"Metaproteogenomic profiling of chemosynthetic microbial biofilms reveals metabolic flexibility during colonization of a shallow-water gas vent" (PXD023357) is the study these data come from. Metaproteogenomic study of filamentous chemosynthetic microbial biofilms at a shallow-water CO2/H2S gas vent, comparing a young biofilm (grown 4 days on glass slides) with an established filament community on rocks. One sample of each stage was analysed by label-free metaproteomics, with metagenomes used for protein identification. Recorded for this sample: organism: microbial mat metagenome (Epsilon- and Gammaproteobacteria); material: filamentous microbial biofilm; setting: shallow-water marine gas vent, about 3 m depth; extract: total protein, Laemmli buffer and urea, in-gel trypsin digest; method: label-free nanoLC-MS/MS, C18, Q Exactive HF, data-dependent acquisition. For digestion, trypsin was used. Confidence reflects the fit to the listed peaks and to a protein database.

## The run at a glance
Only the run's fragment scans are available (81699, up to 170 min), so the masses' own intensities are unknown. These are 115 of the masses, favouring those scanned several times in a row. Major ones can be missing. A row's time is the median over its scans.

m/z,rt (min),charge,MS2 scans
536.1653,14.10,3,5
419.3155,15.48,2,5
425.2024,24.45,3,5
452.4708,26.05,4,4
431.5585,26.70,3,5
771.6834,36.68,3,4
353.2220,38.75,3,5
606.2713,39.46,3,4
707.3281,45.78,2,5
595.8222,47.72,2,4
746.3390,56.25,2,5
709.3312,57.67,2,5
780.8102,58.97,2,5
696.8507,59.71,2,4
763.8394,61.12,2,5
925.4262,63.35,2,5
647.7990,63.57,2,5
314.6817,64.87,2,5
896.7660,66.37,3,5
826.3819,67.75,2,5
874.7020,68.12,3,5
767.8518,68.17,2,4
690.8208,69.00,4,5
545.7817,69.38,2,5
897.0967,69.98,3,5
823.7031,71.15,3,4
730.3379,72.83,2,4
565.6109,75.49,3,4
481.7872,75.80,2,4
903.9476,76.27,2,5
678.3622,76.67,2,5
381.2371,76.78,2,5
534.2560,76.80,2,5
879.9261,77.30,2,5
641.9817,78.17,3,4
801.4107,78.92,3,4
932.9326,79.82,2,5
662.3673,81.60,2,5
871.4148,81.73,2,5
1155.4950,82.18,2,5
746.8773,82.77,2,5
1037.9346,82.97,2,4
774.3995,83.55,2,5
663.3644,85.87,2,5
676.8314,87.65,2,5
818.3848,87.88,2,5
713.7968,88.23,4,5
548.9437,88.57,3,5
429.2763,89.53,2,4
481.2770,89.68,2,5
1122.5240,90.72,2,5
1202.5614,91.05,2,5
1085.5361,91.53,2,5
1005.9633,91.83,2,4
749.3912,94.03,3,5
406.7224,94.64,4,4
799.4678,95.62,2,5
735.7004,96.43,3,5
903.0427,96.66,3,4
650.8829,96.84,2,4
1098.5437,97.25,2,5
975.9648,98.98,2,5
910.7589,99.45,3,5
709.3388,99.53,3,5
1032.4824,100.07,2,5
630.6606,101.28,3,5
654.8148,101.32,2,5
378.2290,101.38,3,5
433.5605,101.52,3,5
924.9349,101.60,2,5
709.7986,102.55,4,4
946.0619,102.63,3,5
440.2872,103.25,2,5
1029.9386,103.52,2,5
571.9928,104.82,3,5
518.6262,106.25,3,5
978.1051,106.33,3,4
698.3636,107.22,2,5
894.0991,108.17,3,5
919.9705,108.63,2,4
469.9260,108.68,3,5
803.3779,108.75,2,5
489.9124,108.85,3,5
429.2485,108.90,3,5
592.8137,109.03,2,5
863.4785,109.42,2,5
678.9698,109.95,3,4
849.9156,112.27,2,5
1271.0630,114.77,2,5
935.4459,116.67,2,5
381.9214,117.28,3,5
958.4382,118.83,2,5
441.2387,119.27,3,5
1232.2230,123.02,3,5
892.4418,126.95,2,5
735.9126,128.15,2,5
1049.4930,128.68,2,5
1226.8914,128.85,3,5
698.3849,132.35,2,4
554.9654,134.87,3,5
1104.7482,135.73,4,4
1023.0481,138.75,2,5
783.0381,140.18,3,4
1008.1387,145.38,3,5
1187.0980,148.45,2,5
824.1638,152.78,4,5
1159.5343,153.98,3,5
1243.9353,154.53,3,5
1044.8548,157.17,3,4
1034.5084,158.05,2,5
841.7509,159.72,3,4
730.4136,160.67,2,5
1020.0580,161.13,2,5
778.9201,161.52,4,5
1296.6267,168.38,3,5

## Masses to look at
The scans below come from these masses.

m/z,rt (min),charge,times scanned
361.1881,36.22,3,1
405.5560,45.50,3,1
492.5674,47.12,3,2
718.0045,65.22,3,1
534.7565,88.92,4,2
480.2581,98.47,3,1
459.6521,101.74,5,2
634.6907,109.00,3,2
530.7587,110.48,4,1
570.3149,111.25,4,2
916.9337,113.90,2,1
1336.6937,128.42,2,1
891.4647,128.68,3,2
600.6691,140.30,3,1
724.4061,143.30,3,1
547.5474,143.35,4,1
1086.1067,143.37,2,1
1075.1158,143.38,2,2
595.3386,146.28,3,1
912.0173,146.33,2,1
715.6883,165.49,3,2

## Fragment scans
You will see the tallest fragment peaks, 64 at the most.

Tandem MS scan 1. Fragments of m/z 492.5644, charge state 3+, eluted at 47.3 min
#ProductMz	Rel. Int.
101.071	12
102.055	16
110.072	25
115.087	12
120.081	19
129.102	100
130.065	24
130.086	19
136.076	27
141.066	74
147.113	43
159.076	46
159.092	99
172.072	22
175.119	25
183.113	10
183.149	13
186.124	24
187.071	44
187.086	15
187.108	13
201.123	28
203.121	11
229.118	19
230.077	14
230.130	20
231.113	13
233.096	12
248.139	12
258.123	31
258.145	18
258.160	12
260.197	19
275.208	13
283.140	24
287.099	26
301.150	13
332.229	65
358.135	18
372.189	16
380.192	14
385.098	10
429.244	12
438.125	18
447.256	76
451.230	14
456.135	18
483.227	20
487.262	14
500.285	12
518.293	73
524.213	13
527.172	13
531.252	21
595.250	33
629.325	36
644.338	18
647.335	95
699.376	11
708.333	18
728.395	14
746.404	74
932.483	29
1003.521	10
Peptide: ADNGDAWVEAN[Deamidated]GKK, probability 0.99
Identified fragments: imm. E = 102.055 | y1-H2O = 129.102 | y1-NH3 = 130.086 | y1 = 147.113 | a2 = 159.076 | imm. W = 159.092 | int NG = 172.072 | int GK = 186.124 | b2 = 187.071 | int VE-CO = 201.123 | int VE = 229.118 | int DN = 230.077 | int AW-CO = 230.130 | int AW = 258.123 | y2 = 275.208 | int DNG = 287.099 | int N[Deamidated]GK = 301.150 | y3 = 332.229 | b4 = 358.135 | int AN[Deamidated]GK = 372.189 | y4-H2O = 429.244 | y4 = 447.256 | b5-NH3 = 456.135 | y5 = 518.293 | b6-NH3 = 527.172 | y6-H2O = 629.325 | y6 = 647.335 | y7-H2O = 728.395 | y7 = 746.404 | y8 = 932.483 | y9 = 1003.521

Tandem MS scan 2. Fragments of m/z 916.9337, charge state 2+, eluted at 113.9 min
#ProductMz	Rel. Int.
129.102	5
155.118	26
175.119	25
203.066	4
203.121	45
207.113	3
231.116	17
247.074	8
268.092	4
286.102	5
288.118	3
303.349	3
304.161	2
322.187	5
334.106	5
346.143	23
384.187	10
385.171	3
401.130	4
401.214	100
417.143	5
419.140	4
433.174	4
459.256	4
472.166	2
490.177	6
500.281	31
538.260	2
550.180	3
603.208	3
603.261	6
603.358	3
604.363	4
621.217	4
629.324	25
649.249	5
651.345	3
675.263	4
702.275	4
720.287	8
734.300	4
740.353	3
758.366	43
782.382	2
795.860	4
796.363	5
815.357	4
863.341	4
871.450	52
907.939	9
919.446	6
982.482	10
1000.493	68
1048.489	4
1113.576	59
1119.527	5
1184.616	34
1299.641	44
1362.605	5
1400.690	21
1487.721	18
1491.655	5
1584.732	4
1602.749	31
Peptide: VMDSTDALELES[Formyl]IPER, probability 0.90
Identified fragments: y1 = 175.119 | int DS = 203.066 | a2 = 203.121 | b2 = 231.116 | int MD = 247.074 | int TDA = 288.118 | y2 = 304.161 | int MDS = 334.106 | b3 = 346.143 | y3-NH3 = 384.187 | y3 = 401.214 | int DSTD = 419.140 | b4 = 433.174 | y5 = 629.324 | b6 = 649.249 | b7-H2O = 702.275 | b7 = 720.287 | y6-H2O = 740.353 | y6 = 758.366 | b8-H2O = 815.357 | y7 = 871.450 | y8-H2O = 982.482 | y8 = 1000.493 | y9 = 1113.576 | y10 = 1184.616 | y11 = 1299.641 | y12 = 1400.690 | y13 = 1487.721 | y14-H2O = 1584.732 | y14 = 1602.749

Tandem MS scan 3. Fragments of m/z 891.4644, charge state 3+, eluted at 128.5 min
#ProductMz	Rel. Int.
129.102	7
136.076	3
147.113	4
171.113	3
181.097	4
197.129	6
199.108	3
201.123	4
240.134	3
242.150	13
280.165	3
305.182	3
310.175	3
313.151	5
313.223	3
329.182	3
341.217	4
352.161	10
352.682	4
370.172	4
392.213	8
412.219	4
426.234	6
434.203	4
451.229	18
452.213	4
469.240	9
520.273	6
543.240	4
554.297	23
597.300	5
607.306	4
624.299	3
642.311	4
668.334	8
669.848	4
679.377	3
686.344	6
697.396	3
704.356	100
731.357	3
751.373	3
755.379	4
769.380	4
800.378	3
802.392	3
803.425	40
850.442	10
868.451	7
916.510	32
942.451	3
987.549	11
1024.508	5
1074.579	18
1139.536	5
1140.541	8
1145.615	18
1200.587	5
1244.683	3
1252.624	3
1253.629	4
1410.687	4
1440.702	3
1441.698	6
Peptide: GNPTVQATVSLSDGTVASAIVPSGASTGK, probability 0.99
Identified fragments: y1-H2O = 129.102 | y1 = 147.113 | int VA = 171.113 | int PT-H2O = 181.097 | int VP = 197.129 | int PT = 199.108 | int TV = 201.123 | y3 = 305.182 | int NPT = 313.151 | int TVQ = 329.182 | b4-H2O = 352.161 | y8++ = 352.682 | b4 = 370.172 | y4 = 392.213 | int NPTV = 412.219 | int PTVQ = 426.234 | b5-H2O = 451.229 | b5-NH3 = 452.213 | b5 = 469.240 | y6 = 520.273 | b6 = 597.300 | y7 = 607.306 | b7 = 668.334 | y8-H2O = 686.344 | y8 = 704.356 | b8-H2O = 751.373 | b8 = 769.380 | y9 = 803.425 | b9-H2O = 850.442 | b9 = 868.451 | y10 = 916.510 | y11 = 987.549 | y12 = 1074.579 | y13 = 1145.615 | y14 = 1244.683 | b13-H2O = 1252.624 | b13-H2O 13C = 1253.629 | b15-H2O = 1410.687

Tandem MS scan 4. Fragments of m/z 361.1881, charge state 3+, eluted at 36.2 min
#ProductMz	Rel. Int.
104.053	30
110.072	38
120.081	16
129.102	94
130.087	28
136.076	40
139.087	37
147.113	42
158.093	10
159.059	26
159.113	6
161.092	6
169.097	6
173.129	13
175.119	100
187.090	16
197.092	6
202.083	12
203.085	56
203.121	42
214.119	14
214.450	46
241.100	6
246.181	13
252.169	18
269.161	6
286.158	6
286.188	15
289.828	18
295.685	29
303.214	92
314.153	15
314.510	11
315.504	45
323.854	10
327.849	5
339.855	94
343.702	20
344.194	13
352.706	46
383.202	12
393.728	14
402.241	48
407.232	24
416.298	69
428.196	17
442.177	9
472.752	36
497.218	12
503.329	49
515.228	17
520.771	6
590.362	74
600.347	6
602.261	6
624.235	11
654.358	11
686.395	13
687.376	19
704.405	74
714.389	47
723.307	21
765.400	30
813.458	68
Peptide: M[Oxidation]MVNSSIKR, probability 0.85; alternatively MM[Oxidation]VNSSIKR, probability 0.15
Identified fragments, taking the likeliest candidate: imm. M = 104.053 | y1-NH3 = 158.093 | y1 = 175.119 | y4++ = 252.169 | y2-NH3 = 286.188 | y5++ = 295.685 | y2 = 303.214 | b3-CH4SO = 314.153 | prec-CH4SO+++ = 339.855 | y6-H2O++ = 343.702 | y6-NH3++ = 344.194 | y6++ = 352.706 | y7-NH3++ = 393.728 | y7++ = 402.241 | y3 = 416.298 | b4-CH4SO = 428.196 | y4 = 503.329 | b5-CH4SO = 515.228 | y5 = 590.362 | b6-CH4SO = 602.261 | y6-H2O = 686.395 | y6-NH3 = 687.376 | y6 = 704.405

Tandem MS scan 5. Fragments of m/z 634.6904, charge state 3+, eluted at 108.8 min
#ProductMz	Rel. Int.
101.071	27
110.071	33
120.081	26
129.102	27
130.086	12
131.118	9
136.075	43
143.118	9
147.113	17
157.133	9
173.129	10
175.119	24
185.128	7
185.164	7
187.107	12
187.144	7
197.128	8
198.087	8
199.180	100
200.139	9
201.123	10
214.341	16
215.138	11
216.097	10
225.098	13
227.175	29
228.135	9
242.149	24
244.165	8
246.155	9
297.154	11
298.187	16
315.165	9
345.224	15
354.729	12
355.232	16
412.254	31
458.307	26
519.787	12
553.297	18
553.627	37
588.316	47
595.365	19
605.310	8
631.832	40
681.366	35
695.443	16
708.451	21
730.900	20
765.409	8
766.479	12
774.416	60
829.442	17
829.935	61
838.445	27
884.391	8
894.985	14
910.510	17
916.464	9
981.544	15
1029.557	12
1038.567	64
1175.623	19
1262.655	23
Peptide: LLQSVVSHGASDLHLVAR, probability 0.99
Identified fragments: imm. Q = 101.071 | imm. H = 110.071 | y1 = 175.119 | int SV = 187.107 | int QS-H2O = 198.087 | a2 = 199.180 | int QS = 216.097 | int SH = 225.098 | b2 = 227.175 | int LQ = 242.149 | y2 = 246.155 | int QSV-H2O = 297.154 | y5++ = 298.187 | int QSV = 315.165 | y3 = 345.224 | y6++ = 354.729 | b3 = 355.232 | y4 = 458.307 | y10++ = 519.787 | y11++ = 588.316 | y5 = 595.365 | y12++ = 631.832 | y13++ = 681.366 | y6 = 708.451 | y14++ = 730.900 | y15-H2O++ = 765.409 | y15++ = 774.416 | y16-H2O++ = 829.442 | y16-NH3++ = 829.935 | y16++ = 838.445 | y17++ = 894.985 | y8 = 910.510 | y9 = 981.544 | y10 = 1038.567 | y11 = 1175.623 | y12 = 1262.655

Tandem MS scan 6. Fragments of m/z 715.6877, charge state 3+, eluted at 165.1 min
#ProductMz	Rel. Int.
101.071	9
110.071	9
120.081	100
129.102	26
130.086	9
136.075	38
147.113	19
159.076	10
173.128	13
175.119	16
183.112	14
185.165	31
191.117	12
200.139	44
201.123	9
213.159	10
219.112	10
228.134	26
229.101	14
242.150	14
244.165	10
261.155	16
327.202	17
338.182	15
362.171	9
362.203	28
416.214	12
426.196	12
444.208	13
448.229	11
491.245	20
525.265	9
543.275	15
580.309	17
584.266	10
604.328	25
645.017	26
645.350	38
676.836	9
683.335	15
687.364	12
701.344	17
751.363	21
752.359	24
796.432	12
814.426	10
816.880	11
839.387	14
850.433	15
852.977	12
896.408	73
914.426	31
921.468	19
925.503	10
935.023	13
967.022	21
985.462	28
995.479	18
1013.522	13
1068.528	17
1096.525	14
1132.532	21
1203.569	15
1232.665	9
Peptide: unidentified

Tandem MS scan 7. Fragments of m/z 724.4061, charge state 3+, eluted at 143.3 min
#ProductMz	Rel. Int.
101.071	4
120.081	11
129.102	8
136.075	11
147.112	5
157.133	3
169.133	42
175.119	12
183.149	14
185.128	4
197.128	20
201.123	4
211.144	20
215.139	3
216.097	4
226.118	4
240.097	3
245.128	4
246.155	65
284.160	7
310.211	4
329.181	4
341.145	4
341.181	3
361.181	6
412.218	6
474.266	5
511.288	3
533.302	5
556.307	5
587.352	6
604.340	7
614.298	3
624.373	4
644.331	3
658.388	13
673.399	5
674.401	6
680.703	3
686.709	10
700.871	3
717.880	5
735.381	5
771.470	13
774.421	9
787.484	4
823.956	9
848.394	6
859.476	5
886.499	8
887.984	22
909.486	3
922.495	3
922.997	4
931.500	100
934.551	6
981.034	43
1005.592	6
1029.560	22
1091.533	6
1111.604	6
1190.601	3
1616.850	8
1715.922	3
Peptide: unidentified

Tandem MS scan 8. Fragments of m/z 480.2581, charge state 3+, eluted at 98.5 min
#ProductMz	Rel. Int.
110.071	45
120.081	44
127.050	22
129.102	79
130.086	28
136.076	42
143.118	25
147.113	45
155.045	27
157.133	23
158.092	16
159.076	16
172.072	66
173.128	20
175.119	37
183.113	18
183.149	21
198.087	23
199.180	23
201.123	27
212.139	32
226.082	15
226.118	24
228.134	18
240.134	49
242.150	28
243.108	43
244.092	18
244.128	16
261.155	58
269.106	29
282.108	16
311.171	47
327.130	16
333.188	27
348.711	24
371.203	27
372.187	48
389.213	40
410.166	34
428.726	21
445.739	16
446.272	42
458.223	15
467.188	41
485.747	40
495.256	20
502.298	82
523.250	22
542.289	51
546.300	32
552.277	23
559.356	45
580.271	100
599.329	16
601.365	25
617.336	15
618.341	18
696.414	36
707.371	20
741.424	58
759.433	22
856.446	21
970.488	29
Peptide: GNALINC[Carbamidomethyl]HLLTGR, probability 0.99
Identified fragments: imm. H = 110.071 | b2-NH3 = 155.045 | y1-NH3 = 158.092 | b2 = 172.072 | y1 = 175.119 | b3-NH3 = 226.082 | b3 = 243.108 | y3 = 333.188 | y6++ = 348.711 | y7++ = 428.726 | y4 = 446.272 | y8++ = 485.747 | y9++ = 542.289 | y5 = 559.356 | y6 = 696.414 | y7 = 856.446 | y8 = 970.488

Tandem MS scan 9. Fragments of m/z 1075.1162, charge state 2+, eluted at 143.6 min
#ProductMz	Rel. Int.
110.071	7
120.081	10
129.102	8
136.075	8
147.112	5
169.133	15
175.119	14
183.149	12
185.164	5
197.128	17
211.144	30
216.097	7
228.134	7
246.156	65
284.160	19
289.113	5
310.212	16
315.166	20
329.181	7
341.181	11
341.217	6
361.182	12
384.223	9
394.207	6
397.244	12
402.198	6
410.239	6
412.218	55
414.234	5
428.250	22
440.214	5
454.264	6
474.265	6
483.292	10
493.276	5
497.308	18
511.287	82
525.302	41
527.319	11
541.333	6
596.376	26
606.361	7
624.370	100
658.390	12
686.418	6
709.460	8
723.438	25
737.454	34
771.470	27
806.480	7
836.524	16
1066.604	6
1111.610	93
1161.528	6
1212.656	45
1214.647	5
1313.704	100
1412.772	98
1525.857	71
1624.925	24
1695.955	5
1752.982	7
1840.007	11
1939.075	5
Peptide: IPVSGAVIVTTPQDIALLDAR, probability 0.99
Identified fragments: int PV-CO = 169.133 | y1 = 175.119 | a2 = 183.149 | int PV = 197.128 | b2 = 211.144 | int SGA = 216.097 | int GAV = 228.134 | y2 = 246.156 | int PVS = 284.160 | b3 = 310.212 | int VSGA = 315.166 | int PVSG = 341.181 | int GAVI = 341.217 | y3 = 361.182 | b4 = 397.244 | int PVSGA = 412.218 | b5 = 454.264 | y4 = 474.265 | a6 = 497.308 | int PVSGAV = 511.287 | b6 = 525.302 | a7 = 596.376 | b7-H2O = 606.361 | b7 = 624.370 | y6 = 658.390 | a8 = 709.460 | b8 = 737.454 | y7 = 771.470 | b9 = 836.524 | prec-NH3++ = 1066.604 | y10 = 1111.610 | y11 = 1212.656 | y12 = 1313.704 | y13 = 1412.772 | y14 = 1525.857 | y15 = 1624.925 | y16 = 1695.955 | y17 = 1752.982 | y18 = 1840.007 | y19 = 1939.075

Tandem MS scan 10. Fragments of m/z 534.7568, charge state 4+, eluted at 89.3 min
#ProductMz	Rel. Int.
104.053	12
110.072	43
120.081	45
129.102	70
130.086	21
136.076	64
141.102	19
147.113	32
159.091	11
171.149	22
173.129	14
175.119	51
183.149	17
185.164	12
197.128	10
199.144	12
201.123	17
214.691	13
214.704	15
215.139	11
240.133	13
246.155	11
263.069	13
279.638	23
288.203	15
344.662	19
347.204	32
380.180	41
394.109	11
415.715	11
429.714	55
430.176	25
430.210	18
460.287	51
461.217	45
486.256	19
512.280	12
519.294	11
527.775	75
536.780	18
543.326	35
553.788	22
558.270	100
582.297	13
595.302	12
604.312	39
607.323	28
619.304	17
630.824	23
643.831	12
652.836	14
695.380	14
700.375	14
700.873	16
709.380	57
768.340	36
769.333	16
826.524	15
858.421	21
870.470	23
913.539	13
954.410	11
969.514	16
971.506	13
Peptide: HGLNHEAVITMM[Oxidation]DLPPGC[Carbamidomethyl]K, probability 0.55; alternatively HGLNHEAVITM[Oxidation]MDLPPGC[Carbamidomethyl]K, probability 0.30
Identified fragments, taking the likeliest candidate: imm. M = 104.053 | imm. H = 110.072 | y1-H2O = 129.102 | y1-NH3 = 130.086 | y1 = 147.113 | y5++ = 279.638 | b6++ = 344.662 | b7++ = 380.180 | int MM[Oxidation]D = 394.109 | b8++ = 429.714 | y4 = 461.217 | b9++ = 486.256 | b10-H2O++ = 527.775 | b10++ = 536.780 | y5 = 558.270 | b8 = 858.421 | b9 = 971.506

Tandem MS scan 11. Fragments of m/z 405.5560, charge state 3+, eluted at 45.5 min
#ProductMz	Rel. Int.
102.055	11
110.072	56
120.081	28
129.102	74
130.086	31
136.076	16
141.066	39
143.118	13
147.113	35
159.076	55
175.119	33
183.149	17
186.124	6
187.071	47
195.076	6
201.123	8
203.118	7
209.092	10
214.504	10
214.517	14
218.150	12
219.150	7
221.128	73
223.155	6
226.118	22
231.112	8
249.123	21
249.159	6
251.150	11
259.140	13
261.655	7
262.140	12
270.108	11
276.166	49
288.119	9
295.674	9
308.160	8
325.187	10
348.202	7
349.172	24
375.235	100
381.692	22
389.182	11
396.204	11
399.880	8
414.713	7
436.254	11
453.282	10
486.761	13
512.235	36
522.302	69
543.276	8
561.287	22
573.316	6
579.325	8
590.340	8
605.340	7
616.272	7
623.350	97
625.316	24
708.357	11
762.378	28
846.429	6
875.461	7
Peptide: KNPIHLYSDK, probability 0.99
Identified fragments: imm. H = 110.072 | y1-H2O = 129.102 | y1-NH3 = 130.086 | imm. Y = 136.076 | y1 = 147.113 | b2-NH3 = 226.118 | y2 = 262.140 | b5++ = 295.674 | int NPI = 325.187 | int PIH = 348.202 | y3 = 349.172 | y6++ = 381.692 | prec-NH3+++ = 399.880 | b4-NH3 = 436.254 | b4 = 453.282 | y8++ = 486.761 | y4 = 512.235 | b5-NH3 = 573.316 | b5 = 590.340 | y5 = 625.316 | y6 = 762.378 | y7 = 875.461

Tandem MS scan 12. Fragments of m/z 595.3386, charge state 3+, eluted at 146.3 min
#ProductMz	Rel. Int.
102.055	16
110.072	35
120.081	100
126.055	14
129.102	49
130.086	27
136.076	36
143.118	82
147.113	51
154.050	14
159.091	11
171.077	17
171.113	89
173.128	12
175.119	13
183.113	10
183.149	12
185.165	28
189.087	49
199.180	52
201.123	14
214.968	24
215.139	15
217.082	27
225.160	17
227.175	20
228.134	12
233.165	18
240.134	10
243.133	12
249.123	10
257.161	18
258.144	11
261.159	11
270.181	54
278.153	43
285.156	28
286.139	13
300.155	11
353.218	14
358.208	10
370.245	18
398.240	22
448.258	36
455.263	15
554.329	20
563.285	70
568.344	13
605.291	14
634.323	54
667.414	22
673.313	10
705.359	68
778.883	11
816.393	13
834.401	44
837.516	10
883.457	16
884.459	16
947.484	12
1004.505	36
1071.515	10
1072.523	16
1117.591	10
Peptide: AVVIGGGLLGLEAAN[Deamidated]GLMK, probability 0.99
Identified fragments: imm. E = 102.055 | y1-H2O = 129.102 | y1-NH3 = 130.086 | a2 = 143.118 | y1 = 147.113 | b2 = 171.113 | int LL-CO = 199.180 | int LE-CO = 215.139 | int LL = 227.175 | int IGG = 228.134 | int LE = 243.133 | b3 = 270.181 | y2 = 278.153 | int IGGG = 285.156 | int N[Deamidated]GL = 286.139 | int GLE = 300.155 | y4 = 448.258 | b7 = 554.329 | y5 = 563.285 | y6 = 634.323 | b8 = 667.414 | y7 = 705.359 | y8-H2O = 816.393 | y8 = 834.401 | b10 = 837.516 | y9 = 947.484 | y10 = 1004.505 | y11 = 1117.591

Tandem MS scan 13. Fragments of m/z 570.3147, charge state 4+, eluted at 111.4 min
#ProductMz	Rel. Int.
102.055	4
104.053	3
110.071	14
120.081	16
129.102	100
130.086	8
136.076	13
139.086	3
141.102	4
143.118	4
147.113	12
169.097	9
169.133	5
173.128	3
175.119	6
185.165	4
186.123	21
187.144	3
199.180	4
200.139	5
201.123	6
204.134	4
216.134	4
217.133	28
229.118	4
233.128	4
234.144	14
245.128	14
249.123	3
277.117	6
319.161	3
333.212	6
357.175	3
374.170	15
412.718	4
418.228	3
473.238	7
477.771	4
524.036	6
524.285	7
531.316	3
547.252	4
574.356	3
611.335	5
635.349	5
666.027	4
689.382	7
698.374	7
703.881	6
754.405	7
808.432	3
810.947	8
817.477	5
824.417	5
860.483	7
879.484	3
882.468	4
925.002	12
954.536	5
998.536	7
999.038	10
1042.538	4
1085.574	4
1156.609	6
Peptide: GKPFEVLTHLAMHKDQIVSK, probability 0.99
Identified fragments: imm. E = 102.055 | imm. M = 104.053 | imm. H = 110.071 | imm. F = 120.081 | y1-H2O = 129.102 | y1-NH3 = 130.086 | y1 = 147.113 | b2-NH3 = 169.097 | b2 = 186.123 | y2-H2O = 216.134 | y2 = 234.144 | y3 = 333.212 | int DQI = 357.175 | int PFE = 374.170 | int PFEV = 473.238 | y8++ = 477.771 | y18++++ = 524.036 | y18++++ 13C = 524.285 | y5 = 574.356 | y11++ = 635.349 | y17+++ = 666.027 | y6 = 689.382 | y18+++ = 698.374 | y12++ = 703.881 | y13++ = 754.405 | y14++ = 810.947 | y7 = 817.477 | y15++ = 860.483 | y16++ = 925.002 | y8 = 954.536 | y17++ = 998.536 | y17++ 13C = 999.038 | y9 = 1085.574 | y10 = 1156.609

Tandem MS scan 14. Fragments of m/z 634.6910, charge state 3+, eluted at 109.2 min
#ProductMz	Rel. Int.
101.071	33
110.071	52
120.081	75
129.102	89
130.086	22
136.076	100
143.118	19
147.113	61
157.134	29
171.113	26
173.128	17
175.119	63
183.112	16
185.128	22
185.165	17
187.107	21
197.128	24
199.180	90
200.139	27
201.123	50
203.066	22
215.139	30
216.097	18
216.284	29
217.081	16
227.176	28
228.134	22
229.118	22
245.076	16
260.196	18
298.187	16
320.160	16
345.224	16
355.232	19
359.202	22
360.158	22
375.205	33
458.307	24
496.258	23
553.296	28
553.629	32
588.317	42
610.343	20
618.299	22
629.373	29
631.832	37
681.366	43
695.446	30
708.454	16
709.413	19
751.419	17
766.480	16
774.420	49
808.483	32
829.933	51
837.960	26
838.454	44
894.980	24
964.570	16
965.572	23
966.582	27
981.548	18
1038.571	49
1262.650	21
The same precursor as scan 5 and at about the same time. Shared peaks include that scan's y10, y11++, y12, y12++, y13++, y15++, y16++ and y17++.
Peptide: LLQSVVSHGASDLHLVAR, probability 0.99
Identified fragments: imm. Q = 101.071 | imm. H = 110.071 | y1 = 175.119 | a2 = 199.180 | int GAS = 216.097 | b2 = 227.176 | y5++ = 298.187 | y3 = 345.224 | b3 = 355.232 | y4 = 458.307 | y11++ = 588.317 | y12++ = 631.832 | y13++ = 681.366 | y6 = 708.454 | b7-H2O = 709.413 | y15++ = 774.420 | y16-NH3++ = 829.933 | y16++ = 838.454 | y17++ = 894.980 | y9 = 981.548 | y10 = 1038.571 | y12 = 1262.650

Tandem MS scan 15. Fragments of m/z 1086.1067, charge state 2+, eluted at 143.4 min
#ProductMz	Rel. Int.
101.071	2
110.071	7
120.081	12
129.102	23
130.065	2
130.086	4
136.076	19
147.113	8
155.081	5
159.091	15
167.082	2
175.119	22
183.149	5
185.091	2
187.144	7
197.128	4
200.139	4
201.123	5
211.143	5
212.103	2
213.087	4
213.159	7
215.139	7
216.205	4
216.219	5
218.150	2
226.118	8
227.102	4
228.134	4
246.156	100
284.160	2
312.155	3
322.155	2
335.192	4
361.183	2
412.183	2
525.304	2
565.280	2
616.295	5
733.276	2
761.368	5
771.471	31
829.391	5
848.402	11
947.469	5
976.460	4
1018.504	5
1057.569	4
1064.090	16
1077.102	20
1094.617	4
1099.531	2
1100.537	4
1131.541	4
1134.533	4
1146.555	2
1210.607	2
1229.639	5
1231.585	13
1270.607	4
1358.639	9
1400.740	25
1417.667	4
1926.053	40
Peptide: no confident match

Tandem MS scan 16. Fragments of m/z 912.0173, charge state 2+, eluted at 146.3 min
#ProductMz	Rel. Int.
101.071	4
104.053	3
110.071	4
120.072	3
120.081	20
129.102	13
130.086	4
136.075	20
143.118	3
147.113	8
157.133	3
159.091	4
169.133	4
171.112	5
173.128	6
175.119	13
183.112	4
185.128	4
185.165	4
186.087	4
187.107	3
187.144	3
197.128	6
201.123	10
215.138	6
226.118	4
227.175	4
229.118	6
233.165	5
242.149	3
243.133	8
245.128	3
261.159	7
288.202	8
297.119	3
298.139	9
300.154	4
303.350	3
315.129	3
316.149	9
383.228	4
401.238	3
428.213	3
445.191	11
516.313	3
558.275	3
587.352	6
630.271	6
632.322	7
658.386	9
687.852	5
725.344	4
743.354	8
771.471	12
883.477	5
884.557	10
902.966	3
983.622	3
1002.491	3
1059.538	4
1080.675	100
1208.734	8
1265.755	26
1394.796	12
Peptide: IN[Deamidated]SLEGQPVILAAVELR, probability 0.98
Identified fragments: imm. Q = 101.071 | int AV-CO = 143.118 | int LA-CO = 157.133 | int PV-CO = 169.133 | int AV = 171.112 | y1 = 175.119 | int LA = 185.128 | int GQ = 186.087 | int PV = 197.128 | a2 = 201.123 | int LE-CO = 215.138 | int QP = 226.118 | int IL = 227.175 | b2 = 229.118 | int AAV = 242.149 | int LE = 243.133 | y2 = 288.202 | int EGQ-H2O = 297.119 | b3-H2O = 298.139 | int LEG = 300.154 | int EGQ = 315.129 | b3 = 316.149 | int LEGQ = 428.213 | int N[Deamidated]SLE = 445.191 | y4 = 516.313 | b5 = 558.275 | y5 = 587.352 | y6 = 658.386 | b7-H2O = 725.344 | b7 = 743.354 | y7 = 771.471 | y8 = 884.557 | y9 = 983.622 | y10 = 1080.675 | y11 = 1208.734 | y12 = 1265.755 | y13 = 1394.796

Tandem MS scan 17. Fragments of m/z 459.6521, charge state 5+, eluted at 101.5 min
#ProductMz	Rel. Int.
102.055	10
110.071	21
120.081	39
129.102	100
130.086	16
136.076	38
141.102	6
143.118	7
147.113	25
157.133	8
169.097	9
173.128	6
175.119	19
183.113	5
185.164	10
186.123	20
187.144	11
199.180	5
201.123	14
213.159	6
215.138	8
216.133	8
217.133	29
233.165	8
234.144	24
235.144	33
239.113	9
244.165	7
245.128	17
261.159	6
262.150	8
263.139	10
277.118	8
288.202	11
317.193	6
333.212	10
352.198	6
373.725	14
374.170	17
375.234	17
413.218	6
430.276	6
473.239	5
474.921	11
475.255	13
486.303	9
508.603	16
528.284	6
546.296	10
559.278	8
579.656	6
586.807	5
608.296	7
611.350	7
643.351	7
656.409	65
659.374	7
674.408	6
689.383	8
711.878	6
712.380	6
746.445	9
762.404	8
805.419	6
Relative to scan 13, this peptide measures about 15.99 Da heavier. Shared peaks include that scan's b2, y1, y2, y3 and y6. Moved by the same mass, divided by the ion's charge: that scan's y11++ to 643.351, y12++ to 711.878, y13++ to 762.404.
Peptide: GKPFEVLTHLAM[Oxidation]HKDQIVSK, probability 0.99
Identified fragments: imm. E = 102.055 | imm. H = 110.071 | imm. F = 120.081 | y1-H2O = 129.102 | y1-NH3 = 130.086 | y1 = 147.113 | b2-NH3 = 169.097 | b2 = 186.123 | y4-NH3++ = 215.138 | y2-H2O = 216.133 | y2 = 234.144 | y3 = 333.212 | int LTH = 352.198 | int PFE = 374.170 | b4-NH3 = 413.218 | int PFEV = 473.239 | y12+++ = 474.921 | y12+++ 13C = 475.255 | y13+++ = 508.603 | y14+++ = 546.296 | y10++ = 586.807 | y11-CH4SO++ = 611.350 | y11++ = 643.351 | y6 = 689.383 | y12++ = 711.878 | y12++ 13C = 712.380 | y13++ = 762.404

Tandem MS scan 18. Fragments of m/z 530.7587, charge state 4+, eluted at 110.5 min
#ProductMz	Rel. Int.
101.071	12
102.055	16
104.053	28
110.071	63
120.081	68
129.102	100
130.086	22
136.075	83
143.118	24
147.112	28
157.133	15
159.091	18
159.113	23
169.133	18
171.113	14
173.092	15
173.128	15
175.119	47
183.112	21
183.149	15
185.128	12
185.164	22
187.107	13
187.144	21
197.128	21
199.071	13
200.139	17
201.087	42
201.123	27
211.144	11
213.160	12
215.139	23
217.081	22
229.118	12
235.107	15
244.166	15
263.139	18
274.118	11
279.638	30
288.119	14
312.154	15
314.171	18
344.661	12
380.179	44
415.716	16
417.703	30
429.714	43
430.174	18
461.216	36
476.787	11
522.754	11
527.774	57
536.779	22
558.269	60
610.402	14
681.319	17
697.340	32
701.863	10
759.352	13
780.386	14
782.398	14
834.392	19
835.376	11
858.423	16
Peptide: HGLNHEAVITMMDLPPGC[Carbamidomethyl]K, probability 0.90
Identified fragments: imm. E = 102.055 | imm. M = 104.053 | imm. H = 110.071 | y1-H2O = 129.102 | y1-NH3 = 130.086 | y1 = 147.112 | y5++ = 279.638 | b6++ = 344.661 | b7++ = 380.179 | b8++ = 429.714 | y4 = 461.216 | b10-H2O++ = 527.774 | b10++ = 536.779 | y5 = 558.269 | b7 = 759.352 | b8 = 858.423

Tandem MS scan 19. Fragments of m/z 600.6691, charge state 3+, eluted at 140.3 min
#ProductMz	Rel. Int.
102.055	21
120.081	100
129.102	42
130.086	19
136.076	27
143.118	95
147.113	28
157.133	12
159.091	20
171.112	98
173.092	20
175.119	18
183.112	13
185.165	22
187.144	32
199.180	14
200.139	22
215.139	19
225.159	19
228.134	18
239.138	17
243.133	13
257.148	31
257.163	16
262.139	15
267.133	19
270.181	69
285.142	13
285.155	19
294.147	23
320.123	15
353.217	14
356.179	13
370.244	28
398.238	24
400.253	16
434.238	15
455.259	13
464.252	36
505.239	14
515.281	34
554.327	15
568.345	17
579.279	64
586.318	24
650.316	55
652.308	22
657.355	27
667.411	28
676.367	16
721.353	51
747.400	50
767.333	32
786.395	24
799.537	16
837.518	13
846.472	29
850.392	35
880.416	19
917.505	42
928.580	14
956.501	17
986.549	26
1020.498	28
Against scan 12, this peptide measures about 15.99 Da heavier. Shared peaks include scan 12's b2, b3, b7, b8, b10 and y1. Shifted by that mass: scan 12's y2 to 294.147, y4 to 464.252, y5 to 579.279, y6 to 650.316, y7 to 721.353.
Peptide: AVVIGGGLLGLEAAN[Deamidated]GLM[Oxidation]K, probability 0.99
Identified fragments: imm. E = 102.055 | y1-H2O = 129.102 | y1-NH3 = 130.086 | a2 = 143.118 | y1 = 147.113 | b2 = 171.112 | int IGG = 228.134 | b3 = 270.181 | int IGGG = 285.155 | y2 = 294.147 | y4-CH4SO = 400.253 | y4 = 464.252 | y5-CH4SO = 515.281 | b7 = 554.327 | y5 = 579.279 | y6-CH4SO = 586.318 | y6 = 650.316 | y7-CH4SO = 657.355 | b8 = 667.411 | y7 = 721.353 | y8-CH4SO = 786.395 | b10 = 837.518 | y8 = 850.392 | y10-CH4SO = 956.501 | y10 = 1020.498

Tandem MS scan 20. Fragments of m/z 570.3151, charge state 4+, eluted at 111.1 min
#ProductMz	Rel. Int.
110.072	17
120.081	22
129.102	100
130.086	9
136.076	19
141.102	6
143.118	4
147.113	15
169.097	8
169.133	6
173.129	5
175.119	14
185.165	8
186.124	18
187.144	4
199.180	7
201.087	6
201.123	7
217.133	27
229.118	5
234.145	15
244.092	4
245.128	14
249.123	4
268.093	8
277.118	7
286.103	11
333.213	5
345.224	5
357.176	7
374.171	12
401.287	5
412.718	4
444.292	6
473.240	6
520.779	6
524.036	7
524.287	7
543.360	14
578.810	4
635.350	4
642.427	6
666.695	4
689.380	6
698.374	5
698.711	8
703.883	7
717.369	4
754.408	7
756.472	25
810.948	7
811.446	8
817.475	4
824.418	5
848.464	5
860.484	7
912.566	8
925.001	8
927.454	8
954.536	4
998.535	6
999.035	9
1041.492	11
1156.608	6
Same precursor as scan 13 and at about the same time. The peaks in common include that scan's y12++, y13++, y14++, y15++, y16++, y17++, y18+++ and y18++++.
Peptide: GKPFEVLTHLAMHKDQIVSK, probability 0.99
Identified fragments: imm. H = 110.072 | imm. F = 120.081 | y1-H2O = 129.102 | y1-NH3 = 130.086 | y1 = 147.113 | b2-NH3 = 169.097 | b2 = 186.124 | y2 = 234.145 | y3 = 333.213 | int DQI = 357.176 | int PFE = 374.171 | int PFEV = 473.240 | y18++++ = 524.036 | y18++++ 13C = 524.287 | y10++ = 578.810 | y11++ = 635.350 | y6 = 689.380 | y18+++ = 698.374 | y18+++ 13C = 698.711 | y12++ = 703.883 | y13++ = 754.408 | y14++ = 810.948 | y14++ 13C = 811.446 | y7 = 817.475 | y15++ = 860.484 | y16++ = 925.001 | y8 = 954.536 | y17++ = 998.535 | y17++ 13C = 999.035 | y10 = 1156.608

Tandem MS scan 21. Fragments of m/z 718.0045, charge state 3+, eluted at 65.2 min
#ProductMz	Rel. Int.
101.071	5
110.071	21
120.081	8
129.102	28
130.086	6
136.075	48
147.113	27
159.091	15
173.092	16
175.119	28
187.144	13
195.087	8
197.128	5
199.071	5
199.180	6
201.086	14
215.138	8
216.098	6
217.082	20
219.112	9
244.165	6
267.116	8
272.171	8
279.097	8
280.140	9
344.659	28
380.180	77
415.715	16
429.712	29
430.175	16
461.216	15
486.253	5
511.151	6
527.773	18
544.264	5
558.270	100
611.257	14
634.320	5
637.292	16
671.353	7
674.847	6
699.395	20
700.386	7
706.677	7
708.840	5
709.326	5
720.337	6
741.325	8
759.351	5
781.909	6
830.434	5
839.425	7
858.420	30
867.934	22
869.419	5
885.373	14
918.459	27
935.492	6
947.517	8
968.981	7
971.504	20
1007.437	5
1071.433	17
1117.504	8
Compared with scan 18, this peptide measures about 31.99 Da heavier. The peaks in common include scan 18's b6++, b7, b7++, b8, b8++, y1, y4 and y5.
Peptide: HGLNHEAVITM[Oxidation]M[Oxidation]DLPPGC[Carbamidomethyl]K, probability 0.99
Identified fragments: imm. H = 110.071 | y1-H2O = 129.102 | y1-NH3 = 130.086 | y1 = 147.113 | int EA-CO = 173.092 | int IT-CO = 187.144 | b2 = 195.087 | int IT-H2O = 197.128 | int EA = 201.086 | int IT = 215.138 | b5++ = 280.140 | b6++ = 344.659 | b7++ = 380.180 | b8++ = 429.712 | y4 = 461.216 | b9++ = 486.253 | int TM[Oxidation]M[Oxidation]D = 511.151 | b10-H2O++ = 527.773 | y5 = 558.270 | y6 = 671.353 | b13++ = 741.325 | b7 = 759.351 | b8 = 858.420 | y8-CH4SO = 869.419 | b9 = 971.504 | y10-CH4SO = 1117.504

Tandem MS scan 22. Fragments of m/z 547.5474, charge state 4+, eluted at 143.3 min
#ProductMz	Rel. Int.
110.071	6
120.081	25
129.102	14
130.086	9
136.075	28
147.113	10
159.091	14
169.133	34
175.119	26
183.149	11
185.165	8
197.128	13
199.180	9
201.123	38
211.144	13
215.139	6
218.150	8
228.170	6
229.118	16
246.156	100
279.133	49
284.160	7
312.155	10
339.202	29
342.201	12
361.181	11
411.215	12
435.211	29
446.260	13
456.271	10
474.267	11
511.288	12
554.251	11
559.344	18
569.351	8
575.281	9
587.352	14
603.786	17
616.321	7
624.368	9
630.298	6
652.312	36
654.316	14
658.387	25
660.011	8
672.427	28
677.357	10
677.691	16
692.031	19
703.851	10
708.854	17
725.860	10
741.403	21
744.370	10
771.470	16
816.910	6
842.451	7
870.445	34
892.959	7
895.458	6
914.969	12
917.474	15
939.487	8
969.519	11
Relative to scan 9, the neutral mass is about 37.94 Da heavier. The peaks in common include that scan's b2, b7, y1, y2, y3, y4, y6 and y7.
Peptide: IPVSGAVIVTTPQDIALLDAR with a calcium ion in place of two protons (+37.947 Da); the site is not settled, probability 0.90
Identified fragments: y1 = 175.119 | a2 = 183.149 | b2 = 211.144 | y2 = 246.156 | int PVS = 284.160 | int LLD = 342.201 | y3 = 361.181 | y4 = 474.267 | int PVSGAV = 511.288 | y10++ = 575.281 | y5 = 587.352 | b7 = 624.368 | y6 = 658.387 | y13++ = 725.860 | y7 = 771.470 | y18++ = 939.487

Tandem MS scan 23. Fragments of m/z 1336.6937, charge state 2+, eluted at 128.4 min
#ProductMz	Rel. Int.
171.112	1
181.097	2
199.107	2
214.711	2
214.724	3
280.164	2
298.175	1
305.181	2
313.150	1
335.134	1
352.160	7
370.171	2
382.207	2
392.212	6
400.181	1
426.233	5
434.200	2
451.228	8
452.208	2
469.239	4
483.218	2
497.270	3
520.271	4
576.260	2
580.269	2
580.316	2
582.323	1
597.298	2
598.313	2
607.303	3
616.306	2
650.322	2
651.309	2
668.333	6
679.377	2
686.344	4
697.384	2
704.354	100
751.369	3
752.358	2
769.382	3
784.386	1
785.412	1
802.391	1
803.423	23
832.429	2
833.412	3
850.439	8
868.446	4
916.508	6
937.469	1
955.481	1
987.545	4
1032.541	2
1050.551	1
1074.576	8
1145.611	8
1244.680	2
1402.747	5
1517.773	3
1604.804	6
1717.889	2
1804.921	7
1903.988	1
The same neutral mass as scan 3, at another charge and at about the same time. Shared peaks include scan 3's y7, y8, y9, y10, y11, y12, y13 and y14.
Peptide: GNPTVQATVSLSDGTVASAIVPSGASTGK, probability 0.99
Identified fragments: int VA = 171.112 | int PT-H2O = 181.097 | int PT = 199.107 | int PTV-H2O = 280.164 | int PTV = 298.175 | y3 = 305.181 | int NPT = 313.150 | b4-H2O = 352.160 | b4 = 370.171 | y4 = 392.212 | int PSGAS = 400.181 | int PTVQ = 426.233 | b5-H2O = 451.228 | b5-NH3 = 452.208 | b5 = 469.239 | int PTVQA = 497.270 | y6 = 520.271 | b6-NH3 = 580.269 | b6 = 597.298 | int PTVQAT = 598.313 | y7 = 607.303 | b7-H2O = 650.322 | b7-NH3 = 651.309 | b7 = 668.333 | y8-H2O = 686.344 | y8 = 704.354 | b8-H2O = 751.369 | b8-NH3 = 752.358 | b8 = 769.382 | y9-H2O = 785.412 | y9 = 803.423 | b9-H2O = 850.439 | b9 = 868.446 | y10 = 916.508 | b10-H2O = 937.469 | b10 = 955.481 | y11 = 987.545 | b11-H2O = 1050.551 | y12 = 1074.576 | y13 = 1145.611 | y14 = 1244.680 | y16 = 1402.747 | y17 = 1517.773 | y18 = 1604.804 | y19 = 1717.889 | y20 = 1804.921 | y21 = 1903.988

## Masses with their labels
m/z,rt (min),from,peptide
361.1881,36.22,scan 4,M[Oxidation]MVNSSIKR (site uncertain)
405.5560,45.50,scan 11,KNPIHLYSDK
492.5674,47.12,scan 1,ADNGDAWVEAN[Deamidated]GKK
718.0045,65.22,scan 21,HGLNHEAVITM[Oxidation]M[Oxidation]DLPPGC[Carbamidomethyl]K
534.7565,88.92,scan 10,HGLNHEAVITMM[Oxidation]DLPPGC[Carbamidomethyl]K (site uncertain)
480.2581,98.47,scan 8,GNALINC[Carbamidomethyl]HLLTGR
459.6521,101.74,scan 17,GKPFEVLTHLAM[Oxidation]HKDQIVSK
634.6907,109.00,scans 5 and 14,LLQSVVSHGASDLHLVAR
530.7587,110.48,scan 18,HGLNHEAVITMMDLPPGC[Carbamidomethyl]K
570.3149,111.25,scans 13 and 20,GKPFEVLTHLAMHKDQIVSK
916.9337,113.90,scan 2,VMDSTDALELES[Formyl]IPER
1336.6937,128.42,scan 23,GNPTVQATVSLSDGTVASAIVPSGASTGK
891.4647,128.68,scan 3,GNPTVQATVSLSDGTVASAIVPSGASTGK
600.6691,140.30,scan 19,AVVIGGGLLGLEAAN[Deamidated]GLM[Oxidation]K
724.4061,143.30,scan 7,unknown
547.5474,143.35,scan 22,IPVSGAVIVTTPQDIALLDAR with a calcium ion in place of two protons (+37.947 Da); the site is not settled
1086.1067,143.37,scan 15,unknown
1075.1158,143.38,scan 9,IPVSGAVIVTTPQDIALLDAR
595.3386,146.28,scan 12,AVVIGGGLLGLEAAN[Deamidated]GLMK
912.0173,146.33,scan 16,IN[Deamidated]SLEGQPVILAAVELR
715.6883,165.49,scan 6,unknown